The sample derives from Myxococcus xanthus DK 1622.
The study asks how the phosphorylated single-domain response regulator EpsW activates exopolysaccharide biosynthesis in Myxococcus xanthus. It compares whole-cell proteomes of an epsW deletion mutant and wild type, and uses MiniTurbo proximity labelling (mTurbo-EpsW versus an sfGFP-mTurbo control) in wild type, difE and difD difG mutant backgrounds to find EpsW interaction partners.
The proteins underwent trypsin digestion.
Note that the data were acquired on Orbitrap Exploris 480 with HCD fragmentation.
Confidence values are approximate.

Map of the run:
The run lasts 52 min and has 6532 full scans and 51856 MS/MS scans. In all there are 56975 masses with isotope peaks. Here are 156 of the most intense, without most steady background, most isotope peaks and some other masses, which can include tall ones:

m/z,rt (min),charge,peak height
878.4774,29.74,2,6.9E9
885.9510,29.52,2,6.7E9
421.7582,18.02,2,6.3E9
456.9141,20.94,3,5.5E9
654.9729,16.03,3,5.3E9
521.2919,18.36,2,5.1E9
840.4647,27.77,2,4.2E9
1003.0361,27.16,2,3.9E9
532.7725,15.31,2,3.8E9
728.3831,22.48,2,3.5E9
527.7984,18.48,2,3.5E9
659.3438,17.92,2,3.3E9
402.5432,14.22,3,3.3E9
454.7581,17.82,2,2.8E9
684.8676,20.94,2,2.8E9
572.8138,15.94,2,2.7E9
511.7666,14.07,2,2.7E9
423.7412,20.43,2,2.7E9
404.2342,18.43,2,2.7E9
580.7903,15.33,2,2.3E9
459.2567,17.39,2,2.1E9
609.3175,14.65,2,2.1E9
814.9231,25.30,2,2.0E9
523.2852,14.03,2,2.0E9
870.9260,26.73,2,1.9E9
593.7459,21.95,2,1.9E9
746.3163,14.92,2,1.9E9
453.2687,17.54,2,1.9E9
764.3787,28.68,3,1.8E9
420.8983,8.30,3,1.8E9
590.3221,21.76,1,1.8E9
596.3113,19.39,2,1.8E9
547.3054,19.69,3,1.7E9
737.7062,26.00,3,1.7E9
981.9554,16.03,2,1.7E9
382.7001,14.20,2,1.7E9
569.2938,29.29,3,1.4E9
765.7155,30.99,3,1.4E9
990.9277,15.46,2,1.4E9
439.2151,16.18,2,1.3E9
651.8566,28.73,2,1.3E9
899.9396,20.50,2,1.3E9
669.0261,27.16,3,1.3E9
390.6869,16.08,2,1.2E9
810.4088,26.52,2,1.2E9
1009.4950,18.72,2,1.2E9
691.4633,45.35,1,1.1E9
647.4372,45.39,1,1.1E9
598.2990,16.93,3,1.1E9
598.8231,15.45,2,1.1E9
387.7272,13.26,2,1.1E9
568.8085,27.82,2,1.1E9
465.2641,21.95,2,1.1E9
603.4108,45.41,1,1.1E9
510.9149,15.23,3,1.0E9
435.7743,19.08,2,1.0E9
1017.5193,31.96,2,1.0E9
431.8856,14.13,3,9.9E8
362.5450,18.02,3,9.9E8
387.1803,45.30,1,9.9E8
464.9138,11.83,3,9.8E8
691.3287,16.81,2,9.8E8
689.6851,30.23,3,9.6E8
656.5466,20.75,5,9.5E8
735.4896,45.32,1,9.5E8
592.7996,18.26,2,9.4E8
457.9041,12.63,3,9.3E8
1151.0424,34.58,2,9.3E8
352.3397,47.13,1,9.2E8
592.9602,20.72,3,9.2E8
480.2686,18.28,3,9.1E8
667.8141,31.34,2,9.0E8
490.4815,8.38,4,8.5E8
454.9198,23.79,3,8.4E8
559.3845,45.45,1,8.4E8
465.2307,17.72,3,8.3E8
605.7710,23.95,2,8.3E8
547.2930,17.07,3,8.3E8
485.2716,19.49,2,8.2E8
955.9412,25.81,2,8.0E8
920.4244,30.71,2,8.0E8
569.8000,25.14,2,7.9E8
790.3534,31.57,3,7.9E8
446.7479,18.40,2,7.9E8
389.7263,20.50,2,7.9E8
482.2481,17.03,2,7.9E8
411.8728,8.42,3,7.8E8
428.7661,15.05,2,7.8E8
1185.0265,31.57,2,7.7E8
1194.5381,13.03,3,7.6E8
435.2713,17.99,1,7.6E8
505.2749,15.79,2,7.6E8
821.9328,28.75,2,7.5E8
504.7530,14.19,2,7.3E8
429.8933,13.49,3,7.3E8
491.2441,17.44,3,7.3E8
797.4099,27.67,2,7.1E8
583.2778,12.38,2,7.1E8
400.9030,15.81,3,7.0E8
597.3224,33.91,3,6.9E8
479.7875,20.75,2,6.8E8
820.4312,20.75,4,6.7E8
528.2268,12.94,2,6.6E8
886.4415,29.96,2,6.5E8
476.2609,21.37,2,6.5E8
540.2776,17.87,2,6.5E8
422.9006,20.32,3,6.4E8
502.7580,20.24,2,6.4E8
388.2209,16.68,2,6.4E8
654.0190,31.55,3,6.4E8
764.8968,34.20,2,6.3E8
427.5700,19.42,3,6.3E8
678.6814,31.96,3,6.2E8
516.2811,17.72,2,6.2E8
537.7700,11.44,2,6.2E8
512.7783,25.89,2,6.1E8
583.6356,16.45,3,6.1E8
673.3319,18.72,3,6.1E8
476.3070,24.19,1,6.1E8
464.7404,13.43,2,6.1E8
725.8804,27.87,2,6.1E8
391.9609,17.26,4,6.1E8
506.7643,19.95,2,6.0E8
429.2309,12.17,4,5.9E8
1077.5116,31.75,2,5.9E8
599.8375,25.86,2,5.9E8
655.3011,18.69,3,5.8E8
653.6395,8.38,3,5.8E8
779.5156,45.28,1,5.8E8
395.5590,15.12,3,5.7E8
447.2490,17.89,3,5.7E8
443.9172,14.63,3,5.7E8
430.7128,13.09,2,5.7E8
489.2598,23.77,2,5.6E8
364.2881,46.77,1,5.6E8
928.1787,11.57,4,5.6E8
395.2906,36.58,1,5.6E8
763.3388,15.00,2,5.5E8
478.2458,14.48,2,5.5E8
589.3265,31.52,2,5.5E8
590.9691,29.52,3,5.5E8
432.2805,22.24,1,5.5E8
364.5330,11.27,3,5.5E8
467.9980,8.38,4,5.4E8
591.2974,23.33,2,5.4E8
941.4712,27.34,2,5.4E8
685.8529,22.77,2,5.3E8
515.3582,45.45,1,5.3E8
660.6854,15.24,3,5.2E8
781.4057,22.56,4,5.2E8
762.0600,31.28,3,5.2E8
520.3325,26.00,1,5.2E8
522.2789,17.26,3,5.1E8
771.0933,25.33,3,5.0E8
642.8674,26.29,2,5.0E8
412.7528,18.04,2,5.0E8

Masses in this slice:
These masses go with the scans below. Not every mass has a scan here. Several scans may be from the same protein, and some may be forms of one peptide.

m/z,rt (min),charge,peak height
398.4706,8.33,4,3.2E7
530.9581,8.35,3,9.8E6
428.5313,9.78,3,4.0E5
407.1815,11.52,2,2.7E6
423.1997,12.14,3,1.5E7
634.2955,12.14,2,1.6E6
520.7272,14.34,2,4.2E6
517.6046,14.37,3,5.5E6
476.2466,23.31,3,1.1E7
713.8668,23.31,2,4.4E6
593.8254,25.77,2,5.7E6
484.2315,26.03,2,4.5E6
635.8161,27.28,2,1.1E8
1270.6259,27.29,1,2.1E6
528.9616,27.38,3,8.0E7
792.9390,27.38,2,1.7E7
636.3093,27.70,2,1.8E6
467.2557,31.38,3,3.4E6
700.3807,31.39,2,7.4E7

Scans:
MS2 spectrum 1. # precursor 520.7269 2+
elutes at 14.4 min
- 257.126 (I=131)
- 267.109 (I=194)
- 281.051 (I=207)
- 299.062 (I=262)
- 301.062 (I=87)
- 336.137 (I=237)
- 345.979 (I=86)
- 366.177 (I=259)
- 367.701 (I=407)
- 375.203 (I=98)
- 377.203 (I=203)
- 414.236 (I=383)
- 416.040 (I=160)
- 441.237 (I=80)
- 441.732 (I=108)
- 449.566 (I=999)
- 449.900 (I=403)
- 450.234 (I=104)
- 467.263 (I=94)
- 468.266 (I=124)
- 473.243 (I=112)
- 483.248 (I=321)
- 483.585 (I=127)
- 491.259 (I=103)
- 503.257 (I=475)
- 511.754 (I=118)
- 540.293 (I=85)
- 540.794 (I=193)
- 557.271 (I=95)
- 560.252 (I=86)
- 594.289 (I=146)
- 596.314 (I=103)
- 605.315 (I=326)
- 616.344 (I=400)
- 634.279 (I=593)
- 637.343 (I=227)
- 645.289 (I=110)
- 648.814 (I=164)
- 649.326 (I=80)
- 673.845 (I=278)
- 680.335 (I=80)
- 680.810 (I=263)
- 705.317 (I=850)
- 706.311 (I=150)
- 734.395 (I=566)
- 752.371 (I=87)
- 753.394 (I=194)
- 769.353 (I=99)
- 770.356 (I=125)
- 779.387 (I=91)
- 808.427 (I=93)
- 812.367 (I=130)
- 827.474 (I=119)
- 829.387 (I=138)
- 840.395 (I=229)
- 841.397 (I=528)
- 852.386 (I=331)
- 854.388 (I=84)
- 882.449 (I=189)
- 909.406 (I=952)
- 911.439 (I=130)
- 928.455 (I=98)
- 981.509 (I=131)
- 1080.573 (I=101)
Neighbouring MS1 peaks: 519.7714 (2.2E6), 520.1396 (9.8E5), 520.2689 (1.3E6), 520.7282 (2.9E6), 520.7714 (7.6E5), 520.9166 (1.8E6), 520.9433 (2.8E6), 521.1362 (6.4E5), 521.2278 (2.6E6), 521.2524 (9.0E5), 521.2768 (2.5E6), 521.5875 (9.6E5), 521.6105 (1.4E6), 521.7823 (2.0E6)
Possible sequences:
  MGFADTRNE 0.98
Protein: Small ribosomal subunit protein uS4A (rpsD1, Q1D749)
Peak labels:
- y5, 634.279
- y6, 705.317
- y7, 852.386
- y8, 909.406
- b3, 336.137

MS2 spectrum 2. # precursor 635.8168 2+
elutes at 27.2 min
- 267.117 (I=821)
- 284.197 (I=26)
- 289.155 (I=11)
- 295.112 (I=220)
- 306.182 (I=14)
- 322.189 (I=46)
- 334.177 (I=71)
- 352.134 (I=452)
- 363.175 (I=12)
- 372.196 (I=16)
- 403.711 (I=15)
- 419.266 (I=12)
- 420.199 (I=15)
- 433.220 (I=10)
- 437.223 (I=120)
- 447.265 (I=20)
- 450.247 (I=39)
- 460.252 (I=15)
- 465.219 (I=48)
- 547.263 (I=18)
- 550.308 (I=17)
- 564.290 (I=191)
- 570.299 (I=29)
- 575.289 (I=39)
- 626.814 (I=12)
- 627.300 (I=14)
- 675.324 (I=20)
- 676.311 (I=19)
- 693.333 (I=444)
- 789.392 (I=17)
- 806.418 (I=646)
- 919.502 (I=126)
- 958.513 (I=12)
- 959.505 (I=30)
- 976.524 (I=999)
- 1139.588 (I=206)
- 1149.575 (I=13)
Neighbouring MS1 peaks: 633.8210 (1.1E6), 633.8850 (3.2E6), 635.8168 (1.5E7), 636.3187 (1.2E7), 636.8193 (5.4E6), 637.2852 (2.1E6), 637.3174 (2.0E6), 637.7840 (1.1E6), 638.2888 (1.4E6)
Possible sequences:
  MYGLLENQFR 0.99
Protein: Small ribosomal subunit protein uS4A (rpsD1, Q1D749)
Peak labels:
- y2, 322.189
- y3, 450.247
- y4, 564.290
- y5, 693.333
- y6, 806.418
- y6++, 403.711
- y7, 919.502
- y7++, 460.252
- y8, 976.524
- y9, 1139.588
- y9++, 570.299
- b2, 295.112
- b3, 352.134
- b4, 465.219
- y3-NH3, 433.220
- y4-NH3, 547.263
- y5-H2O, 675.324
- y5-NH3, 676.311
- y6-NH3, 789.392
- y8-H2O, 958.513
- y8-NH3, 959.505
- a2, 267.117
- a4, 437.223
- precursor-H2O++, 626.814
- precursor-NH3++, 627.300
- internal GLL, 284.197
- internal YGL, 334.177

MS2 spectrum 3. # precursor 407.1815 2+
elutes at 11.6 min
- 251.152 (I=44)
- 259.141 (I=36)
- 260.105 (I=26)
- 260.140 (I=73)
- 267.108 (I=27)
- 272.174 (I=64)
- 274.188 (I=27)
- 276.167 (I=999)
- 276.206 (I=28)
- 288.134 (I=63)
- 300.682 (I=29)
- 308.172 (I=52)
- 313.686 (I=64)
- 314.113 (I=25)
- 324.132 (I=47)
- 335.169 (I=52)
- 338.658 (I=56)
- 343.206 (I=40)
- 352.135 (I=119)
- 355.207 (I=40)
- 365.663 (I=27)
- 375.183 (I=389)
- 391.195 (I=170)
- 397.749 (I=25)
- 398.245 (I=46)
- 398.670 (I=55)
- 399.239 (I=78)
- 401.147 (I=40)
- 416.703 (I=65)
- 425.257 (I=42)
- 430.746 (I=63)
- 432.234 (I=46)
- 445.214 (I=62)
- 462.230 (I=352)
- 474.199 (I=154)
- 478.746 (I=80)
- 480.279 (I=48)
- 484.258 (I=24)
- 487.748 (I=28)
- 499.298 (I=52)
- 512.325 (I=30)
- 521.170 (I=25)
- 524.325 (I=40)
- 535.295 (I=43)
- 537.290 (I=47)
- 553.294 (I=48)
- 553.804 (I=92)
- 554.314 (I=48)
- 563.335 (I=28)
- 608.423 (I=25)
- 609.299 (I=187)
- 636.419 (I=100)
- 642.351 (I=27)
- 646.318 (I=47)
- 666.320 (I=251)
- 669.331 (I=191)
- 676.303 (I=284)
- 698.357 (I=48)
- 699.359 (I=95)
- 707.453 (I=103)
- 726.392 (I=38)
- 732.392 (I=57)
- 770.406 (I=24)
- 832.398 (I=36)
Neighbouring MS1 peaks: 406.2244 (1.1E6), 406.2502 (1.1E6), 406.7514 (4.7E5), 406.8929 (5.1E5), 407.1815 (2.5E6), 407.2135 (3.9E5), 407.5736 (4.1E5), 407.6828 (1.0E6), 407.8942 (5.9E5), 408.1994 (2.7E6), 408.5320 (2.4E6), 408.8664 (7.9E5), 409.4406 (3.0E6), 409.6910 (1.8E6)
Possible sequences:
  M[+15.9949]GFADTR 0.99
Protein: Small ribosomal subunit protein uS4A (rpsD1, Q1D749)
Peak labels:
- y2, 276.167
- y3, 391.195
- y4, 462.230
- y5, 609.299
- y6, 666.320
- b3, 352.135
- y2-NH3, 259.141
- b3-CH4SO, 288.134
- b5-CH4SO, 474.199
- precursor-CH4SO++, 375.183
- precursor-NH3++, 398.670

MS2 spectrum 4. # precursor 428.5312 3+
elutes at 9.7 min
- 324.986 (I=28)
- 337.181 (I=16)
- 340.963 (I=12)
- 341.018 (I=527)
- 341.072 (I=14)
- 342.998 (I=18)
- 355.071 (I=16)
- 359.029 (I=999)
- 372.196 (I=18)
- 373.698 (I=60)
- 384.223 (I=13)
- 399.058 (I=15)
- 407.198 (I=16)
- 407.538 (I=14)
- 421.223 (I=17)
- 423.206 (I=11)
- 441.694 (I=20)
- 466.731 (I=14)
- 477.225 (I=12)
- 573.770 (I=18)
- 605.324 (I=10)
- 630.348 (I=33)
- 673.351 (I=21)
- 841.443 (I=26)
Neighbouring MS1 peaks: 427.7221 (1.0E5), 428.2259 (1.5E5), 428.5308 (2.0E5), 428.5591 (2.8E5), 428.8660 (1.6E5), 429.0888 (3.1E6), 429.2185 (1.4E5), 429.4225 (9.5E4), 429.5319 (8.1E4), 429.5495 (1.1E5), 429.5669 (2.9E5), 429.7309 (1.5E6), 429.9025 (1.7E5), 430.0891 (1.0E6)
Possible sequences:
  M[+15.9949]GFADTRNEAR 0.60
  another sequence or form 0.40
Protein: Small ribosomal subunit protein uS4A (rpsD1, Q1D749), if the peptide is right
Peak labels:
- y6++, 373.698
- y8++, 466.731
- precursor-CH4SO+++, 407.198

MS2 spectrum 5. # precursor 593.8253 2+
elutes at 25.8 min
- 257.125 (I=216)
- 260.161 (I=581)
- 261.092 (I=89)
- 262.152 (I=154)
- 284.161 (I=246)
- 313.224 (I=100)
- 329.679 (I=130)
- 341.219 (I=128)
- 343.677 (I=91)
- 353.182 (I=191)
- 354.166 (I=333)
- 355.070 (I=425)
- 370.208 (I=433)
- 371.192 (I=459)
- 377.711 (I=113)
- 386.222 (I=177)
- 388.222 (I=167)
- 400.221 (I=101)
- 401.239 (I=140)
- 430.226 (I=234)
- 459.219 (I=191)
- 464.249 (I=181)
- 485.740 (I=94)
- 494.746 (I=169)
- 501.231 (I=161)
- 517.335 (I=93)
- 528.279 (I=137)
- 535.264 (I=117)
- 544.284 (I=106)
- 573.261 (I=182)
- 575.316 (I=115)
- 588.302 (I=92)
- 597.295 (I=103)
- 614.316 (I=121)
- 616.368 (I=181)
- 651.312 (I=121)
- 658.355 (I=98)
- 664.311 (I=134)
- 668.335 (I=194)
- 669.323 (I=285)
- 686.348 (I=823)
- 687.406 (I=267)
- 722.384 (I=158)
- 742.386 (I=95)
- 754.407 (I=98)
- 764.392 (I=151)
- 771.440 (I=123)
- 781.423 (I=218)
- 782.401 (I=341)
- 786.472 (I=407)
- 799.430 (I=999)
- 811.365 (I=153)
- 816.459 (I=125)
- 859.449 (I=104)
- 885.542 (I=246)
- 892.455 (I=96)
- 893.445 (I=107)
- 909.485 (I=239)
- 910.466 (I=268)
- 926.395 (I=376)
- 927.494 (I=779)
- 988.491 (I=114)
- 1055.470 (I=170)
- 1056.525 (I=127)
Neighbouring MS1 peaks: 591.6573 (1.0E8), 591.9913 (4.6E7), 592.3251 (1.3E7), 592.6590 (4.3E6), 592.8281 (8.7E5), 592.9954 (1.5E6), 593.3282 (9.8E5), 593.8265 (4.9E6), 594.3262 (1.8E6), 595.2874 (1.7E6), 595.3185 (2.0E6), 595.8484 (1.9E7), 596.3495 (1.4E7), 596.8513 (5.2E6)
Possible sequences:
  GKTGDNLLQQL 0.99
Protein: Small ribosomal subunit protein uS4A (rpsD1, Q1D749)
Peak labels:
- y2, 260.161
- y3, 388.222
- b5, 459.219
- b6, 573.261
- b7, 686.348
- b7++, 343.677
- b8, 799.430
- b8++, 400.221
- b9, 927.494
- b9++, 464.249
- b10++, 528.279
- y3-H2O, 370.208
- y3-NH3, 371.192
- b7-H2O, 668.335
- b7-NH3, 669.323
- b8-H2O, 781.423
- b8-NH3, 782.401
- b9-H2O, 909.485
- b9-NH3, 910.466
- a7, 658.355
- a8, 771.440
- internal QQ, 257.125
- internal NLL, 341.219

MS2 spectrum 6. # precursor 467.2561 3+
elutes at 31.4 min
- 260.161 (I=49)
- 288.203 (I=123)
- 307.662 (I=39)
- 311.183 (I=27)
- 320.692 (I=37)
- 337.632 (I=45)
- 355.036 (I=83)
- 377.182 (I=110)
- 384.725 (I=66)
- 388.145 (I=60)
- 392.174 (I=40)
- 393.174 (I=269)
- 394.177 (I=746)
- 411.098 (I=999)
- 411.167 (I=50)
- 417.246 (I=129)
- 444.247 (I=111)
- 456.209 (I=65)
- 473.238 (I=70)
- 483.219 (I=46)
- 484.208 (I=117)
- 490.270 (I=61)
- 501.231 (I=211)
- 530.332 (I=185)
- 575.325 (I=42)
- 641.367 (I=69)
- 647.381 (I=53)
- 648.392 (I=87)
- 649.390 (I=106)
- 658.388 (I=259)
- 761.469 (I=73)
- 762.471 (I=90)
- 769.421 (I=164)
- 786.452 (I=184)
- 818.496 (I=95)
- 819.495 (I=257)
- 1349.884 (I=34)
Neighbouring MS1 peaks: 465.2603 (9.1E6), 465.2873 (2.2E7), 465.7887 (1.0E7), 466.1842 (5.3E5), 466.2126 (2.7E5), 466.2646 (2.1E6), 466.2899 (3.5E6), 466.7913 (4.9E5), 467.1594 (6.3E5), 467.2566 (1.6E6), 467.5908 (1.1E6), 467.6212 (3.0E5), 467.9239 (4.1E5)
Possible sequences:
  TGDNLLQQLELR 0.99
Protein: Small ribosomal subunit protein uS4A (rpsD1, Q1D749)
Peak labels:
- y2, 288.203
- y3, 417.246
- y4, 530.332
- y5, 658.388
- y6, 786.452
- b4, 388.145
- b5, 501.231
- y5-NH3, 641.367
- y5-H2O++, 320.692
- y6-NH3, 769.421
- y6-H2O++, 384.725
- b5-H2O, 483.219
- b5-NH3, 484.208
- a5, 473.238

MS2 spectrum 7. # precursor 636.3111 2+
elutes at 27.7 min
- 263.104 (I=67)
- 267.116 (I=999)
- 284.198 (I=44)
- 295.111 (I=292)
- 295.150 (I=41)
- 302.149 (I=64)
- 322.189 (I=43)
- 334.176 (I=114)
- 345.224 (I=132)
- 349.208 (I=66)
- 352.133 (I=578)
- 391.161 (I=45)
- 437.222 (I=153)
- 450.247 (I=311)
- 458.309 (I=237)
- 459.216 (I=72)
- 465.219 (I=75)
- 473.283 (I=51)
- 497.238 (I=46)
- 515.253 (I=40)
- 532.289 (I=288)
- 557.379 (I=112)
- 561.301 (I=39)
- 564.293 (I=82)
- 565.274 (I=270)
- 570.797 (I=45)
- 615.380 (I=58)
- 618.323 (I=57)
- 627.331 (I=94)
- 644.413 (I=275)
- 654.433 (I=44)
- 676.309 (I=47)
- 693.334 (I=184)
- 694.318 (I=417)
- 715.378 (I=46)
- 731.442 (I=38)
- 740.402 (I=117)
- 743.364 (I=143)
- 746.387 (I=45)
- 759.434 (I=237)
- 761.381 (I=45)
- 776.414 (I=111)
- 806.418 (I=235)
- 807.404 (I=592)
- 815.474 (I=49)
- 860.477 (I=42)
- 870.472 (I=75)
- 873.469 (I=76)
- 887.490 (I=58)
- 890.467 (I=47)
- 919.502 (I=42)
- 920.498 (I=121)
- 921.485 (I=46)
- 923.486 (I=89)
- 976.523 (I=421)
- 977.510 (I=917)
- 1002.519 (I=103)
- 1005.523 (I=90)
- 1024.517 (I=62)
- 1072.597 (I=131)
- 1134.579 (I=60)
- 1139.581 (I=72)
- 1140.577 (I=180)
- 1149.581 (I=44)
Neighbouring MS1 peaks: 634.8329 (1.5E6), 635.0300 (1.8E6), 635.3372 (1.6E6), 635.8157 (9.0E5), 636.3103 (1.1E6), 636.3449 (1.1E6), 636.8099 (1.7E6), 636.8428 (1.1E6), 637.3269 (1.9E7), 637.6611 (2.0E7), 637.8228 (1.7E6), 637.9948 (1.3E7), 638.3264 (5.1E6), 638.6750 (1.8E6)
Relative to scan 2, this peptide measures about 0.99 Da heavier. The peaks in common include scan 2's b2, b3, b4, y2 and y3. Moved by the same mass: that scan's y4 to 565.274, y5 to 694.318, y6 to 807.404, y7 to 920.498, y8 to 977.510.
Possible sequences:
  MYGLLEN[+0.9840]QFR 0.98
Protein: Small ribosomal subunit protein uS4A (rpsD1, Q1D749)
Peak labels:
- y2, 322.189
- y3, 450.247
- y4, 565.274
- y5, 694.318
- y6, 807.404
- y7, 920.498
- y8, 977.510
- y9, 1140.577
- y9++, 570.797
- b2, 295.111
- b3, 352.133
- b4, 465.219
- y5-H2O, 676.309
- a2, 267.116
- a4, 437.222
- internal GLL, 284.198
- internal YGL, 334.176
- internal N[+0.9840]QF, 391.161

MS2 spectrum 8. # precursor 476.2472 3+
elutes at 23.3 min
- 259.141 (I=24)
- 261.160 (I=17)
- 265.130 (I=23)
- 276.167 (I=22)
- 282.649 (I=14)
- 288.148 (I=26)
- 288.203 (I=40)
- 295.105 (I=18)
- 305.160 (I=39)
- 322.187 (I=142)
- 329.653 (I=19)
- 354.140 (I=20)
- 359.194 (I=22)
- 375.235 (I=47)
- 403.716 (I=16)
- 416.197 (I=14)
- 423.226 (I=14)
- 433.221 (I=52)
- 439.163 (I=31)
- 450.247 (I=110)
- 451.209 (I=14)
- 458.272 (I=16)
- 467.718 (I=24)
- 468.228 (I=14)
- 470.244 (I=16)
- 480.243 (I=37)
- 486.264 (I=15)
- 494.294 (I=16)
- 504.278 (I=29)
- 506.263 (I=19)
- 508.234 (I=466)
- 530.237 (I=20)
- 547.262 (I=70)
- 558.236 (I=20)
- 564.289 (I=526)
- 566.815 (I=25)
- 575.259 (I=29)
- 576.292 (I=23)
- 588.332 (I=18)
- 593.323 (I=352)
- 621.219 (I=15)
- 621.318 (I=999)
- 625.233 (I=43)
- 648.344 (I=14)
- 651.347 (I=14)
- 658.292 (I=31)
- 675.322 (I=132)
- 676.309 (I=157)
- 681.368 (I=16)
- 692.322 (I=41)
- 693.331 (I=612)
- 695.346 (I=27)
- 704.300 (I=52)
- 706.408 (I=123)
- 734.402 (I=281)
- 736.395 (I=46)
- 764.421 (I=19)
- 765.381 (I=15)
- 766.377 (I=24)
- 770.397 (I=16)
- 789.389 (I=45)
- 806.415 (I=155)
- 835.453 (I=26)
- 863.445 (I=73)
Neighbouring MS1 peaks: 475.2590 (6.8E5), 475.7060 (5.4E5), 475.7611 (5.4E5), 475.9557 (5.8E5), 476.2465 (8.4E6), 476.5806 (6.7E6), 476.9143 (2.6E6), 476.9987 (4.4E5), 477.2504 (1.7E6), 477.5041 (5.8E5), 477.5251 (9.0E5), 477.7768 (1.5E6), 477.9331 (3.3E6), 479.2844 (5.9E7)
Compared with scan 2, this peptide measures about 156.10 Da heavier. Shared peaks include that scan's y2, y3, y4, y5, y6 and y6++. Moved by the same mass: scan 2's b2 to 451.209 (b3 here), b3 to 508.234 (b4 here), b4 to 621.318 (b5 here).
Possible sequences:
  RMYGLLENQFR 0.99
Protein: Small ribosomal subunit protein uS4A (rpsD1, Q1D749)
Peak labels:
- y2, 322.187
- y3, 450.247
- y4, 564.289
- y4++, 282.649
- y5, 693.331
- y6, 806.415
- y6++, 403.716
- b2, 288.148
- b3, 451.209
- b4, 508.234
- b5, 621.318
- b6, 734.402
- b7, 863.445
- y2-NH3, 305.160
- y3-NH3, 433.221
- y4-NH3, 547.262
- y5-H2O, 675.322
- y5-NH3, 676.309
- y6-NH3, 789.389
- b6-NH3++, 359.194
- b8-H2O++, 480.243
- a5, 593.323
- a6, 706.408
- a7, 835.453
- precursor-H2O+++, 470.244

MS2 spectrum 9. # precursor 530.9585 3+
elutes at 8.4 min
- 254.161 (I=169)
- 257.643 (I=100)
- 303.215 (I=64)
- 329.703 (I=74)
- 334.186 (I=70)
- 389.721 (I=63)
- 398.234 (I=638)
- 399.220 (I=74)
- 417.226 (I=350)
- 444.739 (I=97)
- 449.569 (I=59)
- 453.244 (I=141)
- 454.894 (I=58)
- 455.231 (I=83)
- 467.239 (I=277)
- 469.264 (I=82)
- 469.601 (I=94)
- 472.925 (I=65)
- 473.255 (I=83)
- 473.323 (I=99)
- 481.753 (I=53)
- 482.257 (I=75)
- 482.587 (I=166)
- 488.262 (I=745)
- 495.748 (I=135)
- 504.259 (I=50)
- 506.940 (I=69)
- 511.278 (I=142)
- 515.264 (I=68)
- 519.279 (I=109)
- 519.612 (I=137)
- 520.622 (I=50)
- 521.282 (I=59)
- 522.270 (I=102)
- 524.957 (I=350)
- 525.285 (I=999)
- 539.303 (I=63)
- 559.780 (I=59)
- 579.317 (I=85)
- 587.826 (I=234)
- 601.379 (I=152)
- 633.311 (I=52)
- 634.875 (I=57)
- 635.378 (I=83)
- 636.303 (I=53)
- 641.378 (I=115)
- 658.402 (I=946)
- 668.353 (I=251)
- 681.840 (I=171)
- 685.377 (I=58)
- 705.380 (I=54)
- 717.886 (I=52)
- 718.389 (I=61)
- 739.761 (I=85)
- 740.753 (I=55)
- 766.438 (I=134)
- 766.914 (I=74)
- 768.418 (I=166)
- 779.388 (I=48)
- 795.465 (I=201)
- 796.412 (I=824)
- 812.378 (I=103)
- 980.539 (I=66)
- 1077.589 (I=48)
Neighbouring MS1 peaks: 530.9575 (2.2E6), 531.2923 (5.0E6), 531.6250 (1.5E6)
Possible sequences:
  RPYPPGQHGQGR[+14.0157]VK 0.75
  RPYPPGQHGQGRVK[+14.0157] 0.10
  another sequence or form 0.15
Positional isomers that this scan does not fully resolve.
Protein: Small ribosomal subunit protein uS4A (rpsD1, Q1D749)
Peak labels (top candidate):
- y4, 473.323
- y5, 601.379
- y6, 658.402
- y6++, 329.703
- y7, 795.465
- y7++, 398.234
- y9, 980.539
- y10, 1077.589
- y10++, 539.303
- y11++, 587.826
- y13++, 717.886
- b2, 254.161
- b3, 417.226
- b4++, 257.643
- b6, 668.353
- b7, 796.412
- b8++, 467.239
- b9++, 495.748
- b10++, 559.780
- y6-NH3, 641.378
- y7-NH3++, 389.721
- y9-NH3++, 482.257
- y11-NH3++, 579.317
- b7-NH3, 779.388
- a7, 768.418
- precursor-H2O+++, 524.957
- precursor-NH3+++, 525.285
- internal PYPP, 455.231
- y13++ iso1, 718.389

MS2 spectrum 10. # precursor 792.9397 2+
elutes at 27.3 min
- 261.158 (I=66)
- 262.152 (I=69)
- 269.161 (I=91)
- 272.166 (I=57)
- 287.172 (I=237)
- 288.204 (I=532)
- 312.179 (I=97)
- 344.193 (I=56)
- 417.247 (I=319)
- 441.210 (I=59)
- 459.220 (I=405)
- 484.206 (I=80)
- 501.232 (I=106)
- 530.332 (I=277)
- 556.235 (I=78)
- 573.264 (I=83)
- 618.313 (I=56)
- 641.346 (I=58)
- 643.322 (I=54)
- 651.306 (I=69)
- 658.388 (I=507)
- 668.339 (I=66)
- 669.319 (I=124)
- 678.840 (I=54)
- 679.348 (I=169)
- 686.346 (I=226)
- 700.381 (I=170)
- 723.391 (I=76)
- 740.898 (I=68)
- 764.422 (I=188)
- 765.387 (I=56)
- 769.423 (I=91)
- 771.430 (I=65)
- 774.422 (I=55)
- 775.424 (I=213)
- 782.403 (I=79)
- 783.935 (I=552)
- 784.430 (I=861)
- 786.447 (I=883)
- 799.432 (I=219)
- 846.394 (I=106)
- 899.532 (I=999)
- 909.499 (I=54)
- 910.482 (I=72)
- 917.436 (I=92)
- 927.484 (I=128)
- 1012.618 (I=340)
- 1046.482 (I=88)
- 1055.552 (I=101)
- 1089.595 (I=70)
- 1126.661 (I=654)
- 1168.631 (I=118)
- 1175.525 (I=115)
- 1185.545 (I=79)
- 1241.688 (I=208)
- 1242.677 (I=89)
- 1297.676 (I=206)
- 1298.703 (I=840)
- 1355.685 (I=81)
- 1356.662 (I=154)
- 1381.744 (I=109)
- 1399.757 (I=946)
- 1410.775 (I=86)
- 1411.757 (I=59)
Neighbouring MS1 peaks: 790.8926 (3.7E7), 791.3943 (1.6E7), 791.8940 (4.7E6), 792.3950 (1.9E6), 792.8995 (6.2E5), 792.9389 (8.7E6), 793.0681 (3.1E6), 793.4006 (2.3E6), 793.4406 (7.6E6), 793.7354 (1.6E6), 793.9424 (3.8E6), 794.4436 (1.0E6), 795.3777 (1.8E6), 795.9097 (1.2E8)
Against scan 6, the neutral mass is about 185.12 Da heavier. Recurring here: that scan's y2, y3, y4, y5 and y6. Shifted by that mass: that scan's b4 to 573.264 (b6 here), b5 to 686.346 (b7 here).
Possible sequences:
  GKTGDNLLQQLELR 0.99
Protein: Small ribosomal subunit protein uS4A (rpsD1, Q1D749)
Peak labels:
- y2, 288.204
- y3, 417.247
- y4, 530.332
- y5, 658.388
- y6, 786.447
- y7, 899.532
- y8, 1012.618
- y9, 1126.661
- y10, 1241.688
- y11, 1298.703
- y12, 1399.757
- y12++, 700.381
- y13++, 764.422
- b3, 287.172
- b4, 344.193
- b5, 459.220
- b6, 573.264
- b7, 686.346
- b8, 799.432
- b9, 927.484
- b10, 1055.552
- b11, 1168.631
- b12, 1297.676
- y6-NH3, 769.423
- y11-NH3++, 641.346
- y12-H2O, 1381.744
- b3-H2O, 269.161
- b5-H2O, 441.210
- b6-NH3, 556.235
- b7-H2O, 668.339
- b7-NH3, 669.319
- b8-NH3, 782.403
- precursor-H2O++, 783.935
- precursor-NH3++, 784.430

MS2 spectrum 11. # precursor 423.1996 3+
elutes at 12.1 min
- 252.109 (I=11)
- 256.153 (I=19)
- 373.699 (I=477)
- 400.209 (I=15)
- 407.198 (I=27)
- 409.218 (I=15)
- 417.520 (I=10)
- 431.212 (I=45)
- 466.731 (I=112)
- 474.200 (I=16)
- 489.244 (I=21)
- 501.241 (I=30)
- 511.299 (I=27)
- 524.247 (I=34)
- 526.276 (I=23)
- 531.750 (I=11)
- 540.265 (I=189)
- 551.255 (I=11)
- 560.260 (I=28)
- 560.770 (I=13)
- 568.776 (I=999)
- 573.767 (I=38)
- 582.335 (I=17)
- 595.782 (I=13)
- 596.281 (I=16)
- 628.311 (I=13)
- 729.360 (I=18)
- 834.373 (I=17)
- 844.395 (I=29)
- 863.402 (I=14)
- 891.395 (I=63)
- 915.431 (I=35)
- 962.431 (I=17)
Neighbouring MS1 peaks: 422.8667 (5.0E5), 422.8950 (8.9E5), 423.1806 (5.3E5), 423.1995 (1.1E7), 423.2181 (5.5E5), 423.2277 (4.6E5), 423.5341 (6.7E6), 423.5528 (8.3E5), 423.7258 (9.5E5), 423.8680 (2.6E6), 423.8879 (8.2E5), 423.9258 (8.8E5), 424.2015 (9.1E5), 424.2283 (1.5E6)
Possible sequences:
  MGFADTRNEAR 0.99
Protein: Small ribosomal subunit protein uS4A (rpsD1, Q1D749)
Peak labels:
- y4, 489.244
- y6++, 373.699
- y7++, 431.212
- y8++, 466.731
- y9++, 540.265
- y10++, 568.776
- y5-NH3, 628.311
- y6-NH3, 729.360
- y7-NH3, 844.395
- y8-NH3, 915.431
- y9-NH3++, 531.750
- y10-NH3++, 560.260
- precursor-NH3+++, 417.520
- internal TRNE, 501.241

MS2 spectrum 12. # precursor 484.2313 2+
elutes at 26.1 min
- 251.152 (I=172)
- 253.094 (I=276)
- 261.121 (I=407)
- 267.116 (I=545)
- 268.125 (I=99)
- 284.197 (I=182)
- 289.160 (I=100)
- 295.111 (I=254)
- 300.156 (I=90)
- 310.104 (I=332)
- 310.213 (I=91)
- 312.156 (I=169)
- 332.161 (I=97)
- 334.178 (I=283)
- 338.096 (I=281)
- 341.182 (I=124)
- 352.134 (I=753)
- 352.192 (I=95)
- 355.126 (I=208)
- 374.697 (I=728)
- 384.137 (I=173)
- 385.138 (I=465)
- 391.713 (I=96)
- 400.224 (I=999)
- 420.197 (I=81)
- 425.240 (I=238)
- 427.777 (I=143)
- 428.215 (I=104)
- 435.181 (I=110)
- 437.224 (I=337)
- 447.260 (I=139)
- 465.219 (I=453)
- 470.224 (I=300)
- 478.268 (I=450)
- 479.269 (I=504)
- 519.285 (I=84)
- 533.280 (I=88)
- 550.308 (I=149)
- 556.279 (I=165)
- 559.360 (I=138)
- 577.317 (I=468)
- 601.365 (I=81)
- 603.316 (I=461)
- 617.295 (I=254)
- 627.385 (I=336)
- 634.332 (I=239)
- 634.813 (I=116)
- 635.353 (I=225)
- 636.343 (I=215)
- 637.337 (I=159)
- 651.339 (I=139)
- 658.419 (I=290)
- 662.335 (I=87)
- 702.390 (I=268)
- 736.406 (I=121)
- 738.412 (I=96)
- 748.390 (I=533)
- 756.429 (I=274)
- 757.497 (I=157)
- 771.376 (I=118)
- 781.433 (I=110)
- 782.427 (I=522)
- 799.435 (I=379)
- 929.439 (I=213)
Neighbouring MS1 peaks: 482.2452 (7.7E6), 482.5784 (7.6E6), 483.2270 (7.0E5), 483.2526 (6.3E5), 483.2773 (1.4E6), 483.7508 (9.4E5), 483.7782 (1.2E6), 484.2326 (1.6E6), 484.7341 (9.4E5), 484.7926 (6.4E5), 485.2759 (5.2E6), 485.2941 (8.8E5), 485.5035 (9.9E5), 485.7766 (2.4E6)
Possible sequences: no reliable match

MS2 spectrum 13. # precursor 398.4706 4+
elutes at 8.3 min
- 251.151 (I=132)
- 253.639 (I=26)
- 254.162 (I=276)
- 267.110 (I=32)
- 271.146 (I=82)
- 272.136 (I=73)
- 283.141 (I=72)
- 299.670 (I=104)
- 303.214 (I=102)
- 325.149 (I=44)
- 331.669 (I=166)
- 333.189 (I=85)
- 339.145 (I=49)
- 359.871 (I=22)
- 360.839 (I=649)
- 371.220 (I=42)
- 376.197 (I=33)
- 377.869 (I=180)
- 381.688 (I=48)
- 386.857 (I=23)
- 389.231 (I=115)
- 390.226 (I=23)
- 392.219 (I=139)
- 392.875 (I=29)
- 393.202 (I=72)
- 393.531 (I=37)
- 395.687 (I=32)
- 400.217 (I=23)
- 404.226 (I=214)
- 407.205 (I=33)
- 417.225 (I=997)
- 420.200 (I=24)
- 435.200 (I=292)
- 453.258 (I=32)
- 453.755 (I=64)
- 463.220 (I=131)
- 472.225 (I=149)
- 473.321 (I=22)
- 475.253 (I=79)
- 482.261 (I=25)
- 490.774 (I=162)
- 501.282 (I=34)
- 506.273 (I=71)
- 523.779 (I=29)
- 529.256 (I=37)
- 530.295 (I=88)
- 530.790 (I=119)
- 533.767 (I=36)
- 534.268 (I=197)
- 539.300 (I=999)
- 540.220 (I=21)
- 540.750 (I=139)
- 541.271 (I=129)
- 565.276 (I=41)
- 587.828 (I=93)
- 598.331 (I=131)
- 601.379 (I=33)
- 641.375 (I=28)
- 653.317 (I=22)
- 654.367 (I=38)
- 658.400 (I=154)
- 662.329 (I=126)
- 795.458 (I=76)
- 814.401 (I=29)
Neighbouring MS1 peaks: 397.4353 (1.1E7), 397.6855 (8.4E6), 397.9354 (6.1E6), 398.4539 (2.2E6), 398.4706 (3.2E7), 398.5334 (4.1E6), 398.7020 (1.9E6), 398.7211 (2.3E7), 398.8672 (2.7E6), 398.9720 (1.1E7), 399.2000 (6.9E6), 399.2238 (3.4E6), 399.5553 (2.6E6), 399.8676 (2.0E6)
Possible sequences:
  RPYPPGQHGQGR[+14.0157]VK 0.75
  RPYPPGQHGQGRVK[+14.0157] 0.10
  another sequence or form 0.15
Positional isomers that this scan does not fully resolve.
Protein: Small ribosomal subunit protein uS4A (rpsD1, Q1D749)
Peak labels (top candidate):
- y4, 473.321
- y5, 601.379
- y6, 658.400
- y7, 795.458
- y9++, 490.774
- y10++, 539.300
- y10+++, 359.871
- y11++, 587.828
- y11+++, 392.219
- b2, 254.162
- b3, 417.225
- b13+++, 482.261
- y6-NH3, 641.375
- y8-NH3++, 453.755
- y10-NH3++, 530.790
- a3, 389.231
- internal PGQ, 283.141
- internal PGQH, 420.200

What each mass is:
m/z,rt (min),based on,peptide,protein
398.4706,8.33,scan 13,RPYPPGQHGQGR[+14.0157]VK (site uncertain),rpsD1
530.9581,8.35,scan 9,RPYPPGQHGQGR[+14.0157]VK (site uncertain),rpsD1
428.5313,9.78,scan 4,M[+15.9949]GFADTRNEAR (uncertain),"rpsD1, if the peptide is right"
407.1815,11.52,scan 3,M[+15.9949]GFADTR,rpsD1
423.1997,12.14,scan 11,MGFADTRNEAR,rpsD1
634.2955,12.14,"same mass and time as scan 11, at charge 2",MGFADTRNEAR,rpsD1
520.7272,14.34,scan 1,MGFADTRNE,rpsD1
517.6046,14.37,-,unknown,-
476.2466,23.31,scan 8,RMYGLLENQFR,rpsD1
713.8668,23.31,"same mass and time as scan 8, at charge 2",RMYGLLENQFR,rpsD1
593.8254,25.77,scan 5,GKTGDNLLQQL,rpsD1
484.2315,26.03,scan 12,unknown,-
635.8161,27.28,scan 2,MYGLLENQFR,rpsD1
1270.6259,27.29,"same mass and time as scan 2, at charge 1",MYGLLENQFR,rpsD1
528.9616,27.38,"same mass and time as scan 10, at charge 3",GKTGDNLLQQLELR,rpsD1
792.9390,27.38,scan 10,GKTGDNLLQQLELR,rpsD1
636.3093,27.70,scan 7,MYGLLEN[+0.9840]QFR,rpsD1
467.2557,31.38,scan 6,TGDNLLQQLELR,rpsD1
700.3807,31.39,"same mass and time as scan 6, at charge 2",TGDNLLQQLELR,rpsD1

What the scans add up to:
- Scans 1, 2, 3, 5, 6, 7, 8, 9, 10, 11 and 13: 9 peptides of Small ribosomal subunit protein uS4A (rpsD1, Q1D749). These scans cover residues 36-49, 65-75, 86-99 and 107-117 of its 208 residues. Scan 4 may belong here too.